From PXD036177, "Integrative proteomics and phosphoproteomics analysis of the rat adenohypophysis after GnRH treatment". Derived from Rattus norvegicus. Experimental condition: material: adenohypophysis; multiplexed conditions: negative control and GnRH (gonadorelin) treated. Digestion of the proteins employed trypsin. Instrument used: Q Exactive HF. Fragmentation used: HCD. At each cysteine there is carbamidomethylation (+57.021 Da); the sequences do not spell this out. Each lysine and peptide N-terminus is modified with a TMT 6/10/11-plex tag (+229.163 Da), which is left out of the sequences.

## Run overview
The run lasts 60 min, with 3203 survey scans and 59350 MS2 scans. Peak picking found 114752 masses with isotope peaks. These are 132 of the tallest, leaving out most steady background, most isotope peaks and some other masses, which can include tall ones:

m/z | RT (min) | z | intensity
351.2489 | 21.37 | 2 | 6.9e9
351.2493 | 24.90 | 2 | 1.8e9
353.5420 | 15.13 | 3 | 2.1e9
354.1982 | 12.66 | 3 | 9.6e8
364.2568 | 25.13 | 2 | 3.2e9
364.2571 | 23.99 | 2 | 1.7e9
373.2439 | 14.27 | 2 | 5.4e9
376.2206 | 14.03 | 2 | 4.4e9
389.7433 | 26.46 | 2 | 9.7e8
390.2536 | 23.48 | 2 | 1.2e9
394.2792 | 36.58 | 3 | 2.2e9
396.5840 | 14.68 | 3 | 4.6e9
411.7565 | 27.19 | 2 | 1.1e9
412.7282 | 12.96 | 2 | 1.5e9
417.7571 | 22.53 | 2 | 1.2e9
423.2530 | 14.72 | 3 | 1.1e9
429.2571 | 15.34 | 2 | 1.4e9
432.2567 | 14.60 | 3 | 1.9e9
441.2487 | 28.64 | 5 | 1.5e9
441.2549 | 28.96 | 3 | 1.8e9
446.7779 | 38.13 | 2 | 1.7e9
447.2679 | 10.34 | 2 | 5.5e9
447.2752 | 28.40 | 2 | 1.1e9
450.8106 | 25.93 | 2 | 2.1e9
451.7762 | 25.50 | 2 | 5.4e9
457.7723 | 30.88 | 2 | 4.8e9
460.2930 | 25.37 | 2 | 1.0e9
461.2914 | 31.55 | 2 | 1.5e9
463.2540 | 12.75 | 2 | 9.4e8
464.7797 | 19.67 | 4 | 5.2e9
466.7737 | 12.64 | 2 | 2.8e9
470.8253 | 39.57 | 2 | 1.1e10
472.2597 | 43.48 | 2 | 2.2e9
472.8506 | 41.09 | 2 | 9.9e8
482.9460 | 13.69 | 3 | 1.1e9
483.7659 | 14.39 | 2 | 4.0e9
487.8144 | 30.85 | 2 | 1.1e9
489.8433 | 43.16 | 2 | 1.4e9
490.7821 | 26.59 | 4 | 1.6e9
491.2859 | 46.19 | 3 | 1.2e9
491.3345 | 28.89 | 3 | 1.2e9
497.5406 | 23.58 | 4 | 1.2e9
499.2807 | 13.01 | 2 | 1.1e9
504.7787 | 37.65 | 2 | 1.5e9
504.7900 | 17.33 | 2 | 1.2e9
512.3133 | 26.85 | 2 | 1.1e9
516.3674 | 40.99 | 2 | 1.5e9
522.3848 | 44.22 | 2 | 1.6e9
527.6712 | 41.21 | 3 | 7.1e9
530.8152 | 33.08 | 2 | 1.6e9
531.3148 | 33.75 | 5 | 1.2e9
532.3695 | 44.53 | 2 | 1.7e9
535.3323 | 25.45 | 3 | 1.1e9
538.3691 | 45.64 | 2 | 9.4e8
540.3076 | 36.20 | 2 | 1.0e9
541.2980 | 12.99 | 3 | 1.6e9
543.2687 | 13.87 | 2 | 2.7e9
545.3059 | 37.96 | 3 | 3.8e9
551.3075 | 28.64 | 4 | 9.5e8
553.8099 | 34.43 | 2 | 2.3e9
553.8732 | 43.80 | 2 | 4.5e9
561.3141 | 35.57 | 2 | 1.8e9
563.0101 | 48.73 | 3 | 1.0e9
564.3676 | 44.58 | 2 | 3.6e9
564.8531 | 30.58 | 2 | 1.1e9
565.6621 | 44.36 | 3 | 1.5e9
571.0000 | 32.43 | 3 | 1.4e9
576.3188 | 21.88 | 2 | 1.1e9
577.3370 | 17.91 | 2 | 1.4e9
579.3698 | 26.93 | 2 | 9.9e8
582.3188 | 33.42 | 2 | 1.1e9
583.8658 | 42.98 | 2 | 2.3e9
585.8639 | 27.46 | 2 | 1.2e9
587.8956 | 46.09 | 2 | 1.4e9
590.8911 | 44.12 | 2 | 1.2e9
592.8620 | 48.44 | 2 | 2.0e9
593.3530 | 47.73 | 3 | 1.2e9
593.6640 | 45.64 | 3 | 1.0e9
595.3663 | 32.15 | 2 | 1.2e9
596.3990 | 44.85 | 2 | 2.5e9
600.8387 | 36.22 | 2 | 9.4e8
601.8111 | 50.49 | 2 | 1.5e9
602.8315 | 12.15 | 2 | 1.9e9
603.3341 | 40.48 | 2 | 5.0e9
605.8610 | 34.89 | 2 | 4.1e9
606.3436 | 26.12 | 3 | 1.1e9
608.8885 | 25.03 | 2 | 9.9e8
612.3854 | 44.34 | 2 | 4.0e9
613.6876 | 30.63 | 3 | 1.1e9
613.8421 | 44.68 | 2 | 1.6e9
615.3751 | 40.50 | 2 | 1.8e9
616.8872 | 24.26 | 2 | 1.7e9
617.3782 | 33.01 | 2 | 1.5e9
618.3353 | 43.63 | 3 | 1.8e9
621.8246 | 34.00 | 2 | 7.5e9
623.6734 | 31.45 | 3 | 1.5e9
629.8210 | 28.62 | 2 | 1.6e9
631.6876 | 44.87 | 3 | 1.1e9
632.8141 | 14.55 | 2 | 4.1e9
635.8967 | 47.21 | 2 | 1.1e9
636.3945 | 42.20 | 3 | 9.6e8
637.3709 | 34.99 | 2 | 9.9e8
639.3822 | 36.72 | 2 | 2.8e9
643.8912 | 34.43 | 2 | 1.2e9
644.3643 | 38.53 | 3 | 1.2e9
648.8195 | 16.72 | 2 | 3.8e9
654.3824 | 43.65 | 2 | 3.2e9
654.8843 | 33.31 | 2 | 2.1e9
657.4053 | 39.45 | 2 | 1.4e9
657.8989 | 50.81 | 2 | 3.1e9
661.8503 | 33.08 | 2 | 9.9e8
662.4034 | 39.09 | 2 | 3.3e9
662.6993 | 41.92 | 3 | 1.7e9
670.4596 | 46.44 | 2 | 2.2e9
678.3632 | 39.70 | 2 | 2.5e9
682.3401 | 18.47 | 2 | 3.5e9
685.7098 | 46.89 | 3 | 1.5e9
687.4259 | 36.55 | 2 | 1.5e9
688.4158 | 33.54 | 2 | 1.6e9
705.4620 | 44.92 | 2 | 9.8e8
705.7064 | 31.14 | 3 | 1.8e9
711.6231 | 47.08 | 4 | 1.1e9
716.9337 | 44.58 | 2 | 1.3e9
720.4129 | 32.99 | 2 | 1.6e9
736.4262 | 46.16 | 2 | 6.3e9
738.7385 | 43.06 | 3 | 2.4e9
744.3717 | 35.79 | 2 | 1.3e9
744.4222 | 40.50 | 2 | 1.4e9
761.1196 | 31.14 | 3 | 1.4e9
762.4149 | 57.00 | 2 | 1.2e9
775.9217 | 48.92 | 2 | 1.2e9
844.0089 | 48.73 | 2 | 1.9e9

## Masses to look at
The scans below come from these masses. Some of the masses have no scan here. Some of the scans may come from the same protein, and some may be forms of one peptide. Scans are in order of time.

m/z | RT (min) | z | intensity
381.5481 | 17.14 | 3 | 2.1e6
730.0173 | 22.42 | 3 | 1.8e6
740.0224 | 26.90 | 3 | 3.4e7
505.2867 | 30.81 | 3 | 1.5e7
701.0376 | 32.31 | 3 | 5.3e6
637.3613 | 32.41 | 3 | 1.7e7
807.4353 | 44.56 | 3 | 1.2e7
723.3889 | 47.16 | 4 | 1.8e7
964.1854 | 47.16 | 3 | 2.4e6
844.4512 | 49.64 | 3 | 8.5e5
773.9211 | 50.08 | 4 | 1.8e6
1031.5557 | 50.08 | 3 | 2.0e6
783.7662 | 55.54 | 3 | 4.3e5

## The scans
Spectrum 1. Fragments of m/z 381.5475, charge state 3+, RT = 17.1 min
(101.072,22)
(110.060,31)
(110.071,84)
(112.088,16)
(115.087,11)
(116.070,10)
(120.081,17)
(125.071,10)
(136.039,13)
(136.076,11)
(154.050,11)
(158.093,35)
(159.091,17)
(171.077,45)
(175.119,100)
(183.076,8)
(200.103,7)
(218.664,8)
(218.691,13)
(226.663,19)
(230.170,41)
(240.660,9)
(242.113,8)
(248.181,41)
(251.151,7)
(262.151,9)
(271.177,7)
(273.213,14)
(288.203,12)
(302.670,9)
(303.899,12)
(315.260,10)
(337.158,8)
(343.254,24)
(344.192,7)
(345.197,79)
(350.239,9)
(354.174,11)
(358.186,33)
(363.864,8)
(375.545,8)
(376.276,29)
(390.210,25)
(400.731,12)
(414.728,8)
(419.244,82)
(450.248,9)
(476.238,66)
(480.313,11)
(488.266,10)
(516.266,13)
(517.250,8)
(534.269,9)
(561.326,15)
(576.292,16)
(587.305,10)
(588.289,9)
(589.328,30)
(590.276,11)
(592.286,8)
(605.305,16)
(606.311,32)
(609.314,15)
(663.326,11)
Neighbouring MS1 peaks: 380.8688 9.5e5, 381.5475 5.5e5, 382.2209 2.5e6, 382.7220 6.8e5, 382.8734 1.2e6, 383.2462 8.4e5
Best match: LHSWQSR (99%)
Source protein: General transcription factor IIH subunit 1 (Gtf2h1, D3ZYG3)
Fragment matches: [(175.12, "y1"), (110.07, "Imm-H"), (230.17, "whole tag"), (158.09, "y1-NH3"), (390.21, "y3"), (343.25, "b1"), (101.07, "Imm-Q"), (159.09, "Imm-W"), (112.09, "Imm-R-NH3"), (576.29, "y4"), (663.33, "y5"), (480.31, "b2"), (315.26, "a1"), (240.66, "b2++"), (262.15, "y2"), (375.55, "prec-H2O+++")]

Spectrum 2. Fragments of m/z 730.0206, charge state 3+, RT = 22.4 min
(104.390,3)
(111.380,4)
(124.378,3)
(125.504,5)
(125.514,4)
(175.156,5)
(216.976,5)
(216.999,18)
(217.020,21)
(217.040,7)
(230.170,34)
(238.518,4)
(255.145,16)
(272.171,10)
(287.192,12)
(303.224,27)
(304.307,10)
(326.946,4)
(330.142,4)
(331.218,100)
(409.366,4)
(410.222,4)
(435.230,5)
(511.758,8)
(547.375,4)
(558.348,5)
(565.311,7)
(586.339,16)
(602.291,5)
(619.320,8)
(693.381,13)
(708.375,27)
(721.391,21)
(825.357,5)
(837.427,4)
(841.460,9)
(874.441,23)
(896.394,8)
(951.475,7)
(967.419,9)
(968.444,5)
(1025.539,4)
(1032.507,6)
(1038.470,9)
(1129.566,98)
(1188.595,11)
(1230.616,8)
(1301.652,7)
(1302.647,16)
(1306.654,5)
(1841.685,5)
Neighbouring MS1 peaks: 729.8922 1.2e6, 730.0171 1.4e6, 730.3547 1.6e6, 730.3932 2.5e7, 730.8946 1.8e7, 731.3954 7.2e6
Best match: TYAQSGNAQAAATCEYPR (90%)
Source protein: Peroxidasin (Pxdn, A0A0G2JWB6)
Fragment matches: [(331.22, "b1"), (230.17, "whole tag"), (303.22, "a1"), (255.15, "y2-NH3"), (693.38, "b4"), (272.17, "y2"), (1038.47, "y9"), (967.42, "y8"), (896.39, "y7"), (565.31, "b3"), (951.48, "b7"), (435.23, "y3"), (825.36, "y6"), (837.43, "b6"), (330.14, "internal-SGNA")]

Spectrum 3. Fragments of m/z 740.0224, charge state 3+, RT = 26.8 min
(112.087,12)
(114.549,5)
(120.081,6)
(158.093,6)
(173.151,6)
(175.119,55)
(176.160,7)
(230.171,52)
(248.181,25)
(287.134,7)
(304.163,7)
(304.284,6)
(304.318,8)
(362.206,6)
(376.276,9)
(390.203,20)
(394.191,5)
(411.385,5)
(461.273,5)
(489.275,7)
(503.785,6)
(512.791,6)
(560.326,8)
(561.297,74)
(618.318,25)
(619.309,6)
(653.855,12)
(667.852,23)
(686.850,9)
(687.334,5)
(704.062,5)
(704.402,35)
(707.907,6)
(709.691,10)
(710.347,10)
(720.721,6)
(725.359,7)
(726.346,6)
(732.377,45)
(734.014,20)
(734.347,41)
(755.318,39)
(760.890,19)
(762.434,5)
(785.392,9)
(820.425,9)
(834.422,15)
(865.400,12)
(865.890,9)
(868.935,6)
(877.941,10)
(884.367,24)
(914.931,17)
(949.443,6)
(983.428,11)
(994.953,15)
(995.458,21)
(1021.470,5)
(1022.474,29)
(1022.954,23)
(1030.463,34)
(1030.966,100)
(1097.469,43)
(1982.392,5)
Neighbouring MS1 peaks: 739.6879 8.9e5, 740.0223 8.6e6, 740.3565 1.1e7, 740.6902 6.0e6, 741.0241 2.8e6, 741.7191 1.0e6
Best match: CVCKDNVEGFSCER (99%)
Source protein: Laminin subunit gamma-1 (Lamc1, F1MAA7)
Fragment matches: [(561.30, "b5++"), (175.12, "y1"), (230.17, "whole tag"), (732.38, "b8++"), (1097.47, "y9"), (734.35, "prec-NH3+++"), (755.32, "y6"), (1022.47, "b13++"), (618.32, "b6++"), (884.37, "y7"), (667.85, "b7++"), (734.01, "prec-H2O+++"), (390.20, "b1"), (760.89, "b9++"), (914.93, "y13++"), (834.42, "b10++"), (865.40, "y12++"), (112.09, "Imm-R-NH3"), (983.43, "y8"), (877.94, "b11++"), (785.39, "y11++"), (304.16, "y2"), (489.28, "b2"), (287.13, "y2-NH3"), (503.79, "b4++"), (120.08, "Imm-F"), (158.09, "y1-NH3"), (949.44, "b12-NH3++"), (868.94, "b11-H2O++"), (362.21, "a1"), (461.27, "a2")]

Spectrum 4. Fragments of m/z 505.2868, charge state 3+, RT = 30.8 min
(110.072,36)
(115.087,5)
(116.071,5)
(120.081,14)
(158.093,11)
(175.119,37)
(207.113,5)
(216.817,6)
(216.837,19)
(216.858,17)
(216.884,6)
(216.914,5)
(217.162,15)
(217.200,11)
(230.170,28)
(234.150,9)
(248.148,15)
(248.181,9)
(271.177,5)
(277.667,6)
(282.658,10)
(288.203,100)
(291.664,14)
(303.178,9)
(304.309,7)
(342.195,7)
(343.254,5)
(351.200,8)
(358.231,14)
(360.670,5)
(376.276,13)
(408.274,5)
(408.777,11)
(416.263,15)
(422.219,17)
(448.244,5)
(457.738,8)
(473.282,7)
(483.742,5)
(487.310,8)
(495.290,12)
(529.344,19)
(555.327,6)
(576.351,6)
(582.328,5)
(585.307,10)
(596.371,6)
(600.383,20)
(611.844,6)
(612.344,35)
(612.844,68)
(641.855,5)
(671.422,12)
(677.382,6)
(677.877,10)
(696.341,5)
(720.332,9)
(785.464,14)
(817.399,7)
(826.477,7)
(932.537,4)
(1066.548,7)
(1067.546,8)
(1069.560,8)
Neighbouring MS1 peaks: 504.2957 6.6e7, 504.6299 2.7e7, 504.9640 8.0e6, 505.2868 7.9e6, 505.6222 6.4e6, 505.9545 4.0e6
Best match: GAHSFNAALLAGR (99%)
Source protein: Serine dehydratase-like (Sdsl, A0A6N3IN21)
Fragment matches: [(175.12, "y1"), (110.07, "Imm-H"), (230.17, "whole tag"), (600.38, "y6"), (529.34, "y5"), (422.22, "b6++"), (248.15, "b3++"), (416.26, "y4"), (358.23, "b2"), (291.66, "b4++"), (785.46, "y8"), (120.08, "Imm-F"), (671.42, "y7"), (495.29, "b3"), (158.09, "y1-NH3"), (282.66, "b4-H2O++"), (303.18, "y3"), (457.74, "b7++"), (641.86, "b11++"), (932.54, "y9")]

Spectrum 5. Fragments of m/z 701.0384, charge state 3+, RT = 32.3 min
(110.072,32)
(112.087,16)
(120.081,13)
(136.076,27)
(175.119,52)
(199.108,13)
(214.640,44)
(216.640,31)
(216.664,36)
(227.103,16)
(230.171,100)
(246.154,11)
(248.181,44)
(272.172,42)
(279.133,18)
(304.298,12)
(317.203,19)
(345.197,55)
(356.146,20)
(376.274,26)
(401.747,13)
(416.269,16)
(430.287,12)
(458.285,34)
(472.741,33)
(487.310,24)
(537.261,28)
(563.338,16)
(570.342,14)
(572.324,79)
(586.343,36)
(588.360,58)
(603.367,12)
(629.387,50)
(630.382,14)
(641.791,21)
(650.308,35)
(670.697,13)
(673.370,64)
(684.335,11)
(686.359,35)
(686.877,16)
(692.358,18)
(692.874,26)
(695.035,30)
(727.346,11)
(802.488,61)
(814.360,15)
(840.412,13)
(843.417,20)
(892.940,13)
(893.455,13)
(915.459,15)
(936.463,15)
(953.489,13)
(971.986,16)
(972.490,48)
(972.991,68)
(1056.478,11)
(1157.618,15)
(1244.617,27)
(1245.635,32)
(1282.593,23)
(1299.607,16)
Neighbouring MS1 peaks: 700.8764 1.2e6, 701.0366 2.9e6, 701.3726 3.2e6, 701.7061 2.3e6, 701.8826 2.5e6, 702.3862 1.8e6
Best match: SVATITPEELNCERPR (99%)
Source protein: Peroxidasin (Pxdn, A0A0G2JWB6)
Fragment matches: [(230.17, "whole tag"), (802.49, "b6"), (588.36, "b4"), (175.12, "y1"), (214.64, "y3++"), (272.17, "y2"), (650.31, "y10++"), (472.74, "y7++"), (695.04, "prec-H2O+++"), (537.26, "y8++"), (487.31, "b3"), (1282.59, "y10-NH3"), (641.79, "y10-NH3++"), (843.42, "y14++"), (356.15, "internal-PEE"), (317.20, "b1"), (416.27, "b2"), (1299.61, "y10"), (112.09, "Imm-R-NH3"), (1157.62, "b9"), (915.46, "b14++"), (814.36, "y6-NH3"), (570.34, "b4-H2O"), (892.94, "y15++"), (1056.48, "y8-NH3")]

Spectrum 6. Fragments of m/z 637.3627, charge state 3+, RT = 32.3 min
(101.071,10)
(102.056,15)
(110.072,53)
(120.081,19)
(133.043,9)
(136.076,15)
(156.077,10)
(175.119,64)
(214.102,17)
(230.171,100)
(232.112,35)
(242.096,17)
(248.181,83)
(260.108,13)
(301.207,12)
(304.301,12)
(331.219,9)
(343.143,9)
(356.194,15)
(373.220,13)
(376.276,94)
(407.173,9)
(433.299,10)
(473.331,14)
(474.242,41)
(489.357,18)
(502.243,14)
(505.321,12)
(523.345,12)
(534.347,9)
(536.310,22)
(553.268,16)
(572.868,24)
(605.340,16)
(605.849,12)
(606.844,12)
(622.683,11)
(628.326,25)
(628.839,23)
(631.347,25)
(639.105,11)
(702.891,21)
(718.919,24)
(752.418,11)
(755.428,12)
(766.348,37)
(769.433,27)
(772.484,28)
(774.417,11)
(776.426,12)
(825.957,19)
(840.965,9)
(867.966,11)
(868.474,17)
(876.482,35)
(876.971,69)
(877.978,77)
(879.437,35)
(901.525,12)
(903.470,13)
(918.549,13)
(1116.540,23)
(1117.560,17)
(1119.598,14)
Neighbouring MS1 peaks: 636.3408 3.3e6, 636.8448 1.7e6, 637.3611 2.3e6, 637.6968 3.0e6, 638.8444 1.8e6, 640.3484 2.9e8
Best match: EDYELISTKPTR (99%)
Source protein: Receptor-interacting serine/threonine-protein kinase 2 (Ripk2, A6IIB5)
Fragment matches: [(230.17, "whole tag"), (175.12, "y1"), (474.24, "b2"), (766.35, "b4"), (879.44, "b5"), (769.43, "b9++"), (718.92, "y10++"), (572.87, "y8++"), (868.47, "b11++"), (136.08, "Imm-Y"), (102.06, "Imm-E"), (356.19, "y3-NH3"), (918.55, "y6"), (373.22, "y3"), (901.53, "y6-NH3"), (776.43, "y11++"), (331.22, "a1")]

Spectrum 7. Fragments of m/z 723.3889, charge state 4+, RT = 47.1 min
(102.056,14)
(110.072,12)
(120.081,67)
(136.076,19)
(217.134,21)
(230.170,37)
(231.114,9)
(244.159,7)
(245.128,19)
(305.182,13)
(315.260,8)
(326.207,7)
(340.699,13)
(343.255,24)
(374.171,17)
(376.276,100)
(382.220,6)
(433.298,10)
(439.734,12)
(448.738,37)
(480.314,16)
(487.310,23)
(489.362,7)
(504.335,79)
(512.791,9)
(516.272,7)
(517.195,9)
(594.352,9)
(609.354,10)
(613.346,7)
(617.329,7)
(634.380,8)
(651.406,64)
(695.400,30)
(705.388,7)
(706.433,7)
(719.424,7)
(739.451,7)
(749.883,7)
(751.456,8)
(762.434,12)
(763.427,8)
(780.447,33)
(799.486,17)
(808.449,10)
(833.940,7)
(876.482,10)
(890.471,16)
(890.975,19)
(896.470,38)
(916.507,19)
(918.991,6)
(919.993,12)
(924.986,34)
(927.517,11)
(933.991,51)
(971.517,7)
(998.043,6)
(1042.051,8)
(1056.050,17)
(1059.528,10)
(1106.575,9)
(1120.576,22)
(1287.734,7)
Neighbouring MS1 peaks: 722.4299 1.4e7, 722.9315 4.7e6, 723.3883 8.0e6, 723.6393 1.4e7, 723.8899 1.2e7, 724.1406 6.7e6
Best match: LHEATDYPWRPALSPFEFQK (99%)
Source protein: Laminin subunit gamma-1 (Lamc1, F1MAA7)
Fragment matches: [(376.28, "y1"), (504.34, "y2"), (120.08, "Imm-F"), (651.41, "y3"), (933.99, "b14++"), (896.47, "b6"), (448.74, "b6++"), (230.17, "whole tag"), (924.99, "b14-H2O++"), (780.45, "y4"), (343.26, "b1"), (487.31, "y2-NH3"), (1120.58, "b17++"), (217.13, "internal-PF-CO"), (245.13, "internal-PF"), (136.08, "Imm-Y"), (890.98, "b13++ iso1"), (916.51, "y13++"), (374.17, "internal-PFE"), (1056.05, "b16++"), (480.31, "b2"), (890.47, "b13++"), (102.06, "Imm-E"), (305.18, "b3++"), (340.70, "b4++"), (110.07, "Imm-H"), (762.43, "y4-H2O"), (439.73, "b6-H2O++"), (927.52, "y5"), (1059.53, "b7"), (609.35, "b3"), (512.79, "y6++"), (315.26, "a1"), (634.38, "y3-NH3"), (763.43, "b5-H2O"), (244.16, "y2-NH3++"), (833.94, "b12++"), (326.21, "y3++"), (749.88, "b10++"), (382.22, "b5-H2O++"), (998.04, "y14++")]

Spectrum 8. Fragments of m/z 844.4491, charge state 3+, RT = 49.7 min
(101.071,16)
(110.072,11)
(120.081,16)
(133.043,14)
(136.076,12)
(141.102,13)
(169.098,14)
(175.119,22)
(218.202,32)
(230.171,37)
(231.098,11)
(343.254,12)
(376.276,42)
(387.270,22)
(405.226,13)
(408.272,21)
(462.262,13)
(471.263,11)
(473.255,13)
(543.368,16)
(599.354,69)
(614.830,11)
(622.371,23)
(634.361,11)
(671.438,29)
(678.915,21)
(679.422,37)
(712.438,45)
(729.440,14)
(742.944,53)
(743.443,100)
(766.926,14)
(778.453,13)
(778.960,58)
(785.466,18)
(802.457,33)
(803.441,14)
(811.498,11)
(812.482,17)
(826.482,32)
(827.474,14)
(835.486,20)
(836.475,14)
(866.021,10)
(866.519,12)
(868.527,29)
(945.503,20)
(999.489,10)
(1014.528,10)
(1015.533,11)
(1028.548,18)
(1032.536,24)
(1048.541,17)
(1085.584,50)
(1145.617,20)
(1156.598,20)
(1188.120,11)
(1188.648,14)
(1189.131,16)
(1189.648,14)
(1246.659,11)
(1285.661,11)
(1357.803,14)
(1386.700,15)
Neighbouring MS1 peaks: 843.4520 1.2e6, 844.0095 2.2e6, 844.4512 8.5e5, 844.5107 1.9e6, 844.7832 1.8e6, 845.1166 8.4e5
Best match: LSLQNCSLTEAGCGVLPDVLR (99%)
Source protein: Ribonuclease inhibitor (Rnh1, P29315)
Fragment matches: [(599.35, "y5"), (1085.58, "y10"), (712.44, "y6"), (230.17, "whole tag"), (868.53, "y8"), (671.44, "b4"), (1032.54, "b7"), (175.12, "y1"), (387.27, "y3"), (1156.60, "y11"), (1145.62, "b8"), (945.50, "b6"), (1028.55, "y9"), (785.47, "b5"), (101.07, "Imm-Q"), (543.37, "b3"), (1386.70, "y13"), (133.04, "Imm-C(cam)"), (343.25, "b1"), (1285.66, "y12"), (811.50, "y7"), (1015.53, "b7-H2O iso1"), (1246.66, "b9"), (1014.53, "b7-H2O")]

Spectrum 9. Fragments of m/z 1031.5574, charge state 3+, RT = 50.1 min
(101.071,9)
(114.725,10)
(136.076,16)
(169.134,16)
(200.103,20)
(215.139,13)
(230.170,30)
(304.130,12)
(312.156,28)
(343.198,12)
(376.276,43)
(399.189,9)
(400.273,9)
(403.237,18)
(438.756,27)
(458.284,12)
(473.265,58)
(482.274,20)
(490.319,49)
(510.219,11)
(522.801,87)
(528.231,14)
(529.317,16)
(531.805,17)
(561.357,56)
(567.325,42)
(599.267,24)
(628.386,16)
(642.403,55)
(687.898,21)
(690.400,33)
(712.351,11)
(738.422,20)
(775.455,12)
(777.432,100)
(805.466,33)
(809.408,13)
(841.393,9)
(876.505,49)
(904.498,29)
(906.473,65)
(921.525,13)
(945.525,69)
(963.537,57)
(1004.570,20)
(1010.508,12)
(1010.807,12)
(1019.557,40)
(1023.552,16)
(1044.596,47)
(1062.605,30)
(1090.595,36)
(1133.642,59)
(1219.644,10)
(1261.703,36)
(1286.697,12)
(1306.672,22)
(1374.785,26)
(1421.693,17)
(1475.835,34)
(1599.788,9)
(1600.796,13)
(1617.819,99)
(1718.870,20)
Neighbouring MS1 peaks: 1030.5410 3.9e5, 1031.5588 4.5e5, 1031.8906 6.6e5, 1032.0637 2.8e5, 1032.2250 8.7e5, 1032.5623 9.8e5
Best match: AVEIYASVAQLTPVDSEALESEANK (99%)
Source protein: Laminin subunit gamma-1 (Lamc1, F1MAA7)
Fragment matches: [(777.43, "y5"), (1617.82, "y13"), (945.53, "b7-H2O"), (906.47, "y6"), (1133.64, "b9"), (963.54, "b7"), (561.36, "y3"), (642.40, "b4"), (876.51, "b6"), (490.32, "y2"), (1044.60, "b8-H2O"), (376.28, "y1"), (1019.56, "y7"), (1261.70, "b10"), (1090.60, "y8"), (1475.84, "b12"), (805.47, "b5"), (690.40, "y4"), (230.17, "whole tag"), (1062.61, "b8"), (312.16, "internal-PVD"), (1374.79, "b11"), (599.27, "internal-PVDSEA"), (1306.67, "y10"), (1718.87, "y14"), (200.10, "internal-AQ"), (1421.69, "y11"), (136.08, "Imm-Y"), (529.32, "b3"), (528.23, "internal-PVDSE"), (215.14, "internal-LT"), (1600.80, "y13-NH3"), (809.41, "y13++"), (343.20, "internal-QLT"), (1219.64, "y9"), (400.27, "b2"), (399.19, "internal-PVDS"), (101.07, "Imm-Q")]

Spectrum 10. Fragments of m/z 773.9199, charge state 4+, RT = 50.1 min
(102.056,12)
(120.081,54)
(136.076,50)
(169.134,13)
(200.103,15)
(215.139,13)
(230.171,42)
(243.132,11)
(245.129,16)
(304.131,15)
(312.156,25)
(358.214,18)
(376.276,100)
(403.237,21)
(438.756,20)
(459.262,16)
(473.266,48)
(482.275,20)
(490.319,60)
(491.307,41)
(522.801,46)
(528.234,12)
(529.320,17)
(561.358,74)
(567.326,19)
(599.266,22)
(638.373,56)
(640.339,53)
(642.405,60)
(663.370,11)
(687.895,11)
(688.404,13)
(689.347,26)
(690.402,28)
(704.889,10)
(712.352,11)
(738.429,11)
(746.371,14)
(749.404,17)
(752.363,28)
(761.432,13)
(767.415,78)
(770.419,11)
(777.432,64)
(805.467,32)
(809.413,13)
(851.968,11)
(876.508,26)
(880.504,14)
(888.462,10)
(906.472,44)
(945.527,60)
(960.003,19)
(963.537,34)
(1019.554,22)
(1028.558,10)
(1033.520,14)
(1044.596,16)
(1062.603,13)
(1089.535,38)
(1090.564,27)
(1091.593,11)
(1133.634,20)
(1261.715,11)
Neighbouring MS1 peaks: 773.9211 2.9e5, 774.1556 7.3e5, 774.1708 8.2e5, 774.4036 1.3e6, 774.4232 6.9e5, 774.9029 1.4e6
The same neutral mass as scan 9, in a different charge state and at about the same time. Recurring here: that scan's y1, y2, y3, y4, y5, y6, y7 and y13++.
Best match: AVEIYASVAQLTPVDSEALESEANK (99%)
Source protein: Laminin subunit gamma-1 (Lamc1, F1MAA7)
Fragment matches: [(376.28, "y1"), (561.36, "y3"), (777.43, "y5"), (490.32, "y2"), (642.41, "b4"), (945.53, "b7-H2O"), (136.08, "Imm-Y"), (906.47, "y6"), (230.17, "whole tag"), (963.54, "b7"), (805.47, "b5"), (690.40, "y4"), (752.36, "y12-NH3++"), (876.51, "b6"), (312.16, "internal-PVD"), (1019.55, "y7"), (599.27, "internal-PVDSEA"), (1133.63, "b9"), (529.32, "b3"), (1044.60, "b8-H2O"), (200.10, "internal-AQ"), (1062.60, "b8"), (809.41, "y13++"), (215.14, "internal-LT"), (528.23, "internal-PVDSE"), (102.06, "Imm-E"), (1261.72, "b10"), (243.13, "internal-EI"), (888.46, "y6-H2O")]

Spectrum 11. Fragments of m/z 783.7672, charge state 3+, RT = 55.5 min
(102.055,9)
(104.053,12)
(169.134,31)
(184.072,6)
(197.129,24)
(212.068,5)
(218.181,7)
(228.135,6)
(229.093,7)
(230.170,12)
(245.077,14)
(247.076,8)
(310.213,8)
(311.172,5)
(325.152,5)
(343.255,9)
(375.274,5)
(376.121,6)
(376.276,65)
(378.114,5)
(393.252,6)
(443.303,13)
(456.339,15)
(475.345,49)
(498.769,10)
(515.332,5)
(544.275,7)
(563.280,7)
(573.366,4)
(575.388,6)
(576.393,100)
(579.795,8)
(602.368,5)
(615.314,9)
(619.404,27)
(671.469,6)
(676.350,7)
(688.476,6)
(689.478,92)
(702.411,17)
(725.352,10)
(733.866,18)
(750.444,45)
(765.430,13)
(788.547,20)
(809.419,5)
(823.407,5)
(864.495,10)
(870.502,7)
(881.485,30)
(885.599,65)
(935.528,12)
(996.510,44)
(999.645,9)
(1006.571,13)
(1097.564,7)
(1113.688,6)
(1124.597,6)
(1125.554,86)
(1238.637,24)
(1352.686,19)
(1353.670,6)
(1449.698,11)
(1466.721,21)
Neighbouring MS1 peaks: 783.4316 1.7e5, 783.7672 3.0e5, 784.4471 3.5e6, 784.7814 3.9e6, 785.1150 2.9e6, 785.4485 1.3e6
Best match: MLVEPACGAALAAVYSGILGR as its M+1 isotope (90%)
Source protein: Serine dehydratase-like (Sdsl, A0A6N3IN21)
Fragment matches: [(702.41, "b4"), (1006.57, "y10"), (765.43, "y7"), (230.17, "whole tag"), (104.05, "Imm-M"), (935.53, "y9"), (864.50, "y8"), (102.06, "Imm-E"), (870.50, "b6"), (602.37, "y6"), (515.33, "y5"), (573.37, "b3")]

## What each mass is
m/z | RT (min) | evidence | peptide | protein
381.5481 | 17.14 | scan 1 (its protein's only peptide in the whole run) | LHSWQSR | Gtf2h1 (rests on one peptide)
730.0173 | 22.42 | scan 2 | TYAQSGNAQAAATCEYPR | Pxdn
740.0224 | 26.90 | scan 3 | CVCKDNVEGFSCER | Lamc1
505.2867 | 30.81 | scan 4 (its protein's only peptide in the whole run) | GAHSFNAALLAGR | Sdsl (rests on one peptide)
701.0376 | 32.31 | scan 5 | SVATITPEELNCERPR | Pxdn
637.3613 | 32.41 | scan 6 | EDYELISTKPTR | Ripk2
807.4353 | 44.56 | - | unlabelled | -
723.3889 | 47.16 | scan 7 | LHEATDYPWRPALSPFEFQK | Lamc1
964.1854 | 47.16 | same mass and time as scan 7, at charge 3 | LHEATDYPWRPALSPFEFQK | Lamc1
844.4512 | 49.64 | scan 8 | LSLQNCSLTEAGCGVLPDVLR | Rnh1
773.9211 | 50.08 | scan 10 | AVEIYASVAQLTPVDSEALESEANK | Lamc1
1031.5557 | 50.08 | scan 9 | AVEIYASVAQLTPVDSEALESEANK | Lamc1
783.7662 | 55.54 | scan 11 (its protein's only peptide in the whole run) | MLVEPACGAALAAVYSGILGR as its M+1 isotope | Sdsl (rests on one peptide)

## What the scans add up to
- Scans 2 and 5: 2 peptides of Peroxidasin (Pxdn, A0A0G2JWB6). These scans cover residues 206-223 and 229-244 of its 1475 residues.
- Scans 3, 7, 9 and 10: 3 peptides of Laminin subunit gamma-1 (Lamc1, F1MAA7). These scans cover residues 461-474, 625-644 and 1262-1286 of its 1607 residues.
- Scans 4 and 11: 2 peptides of Serine dehydratase-like (Sdsl, A0A6N3IN21). These scans cover residues 203-215 and 270-290 of its 329 residues.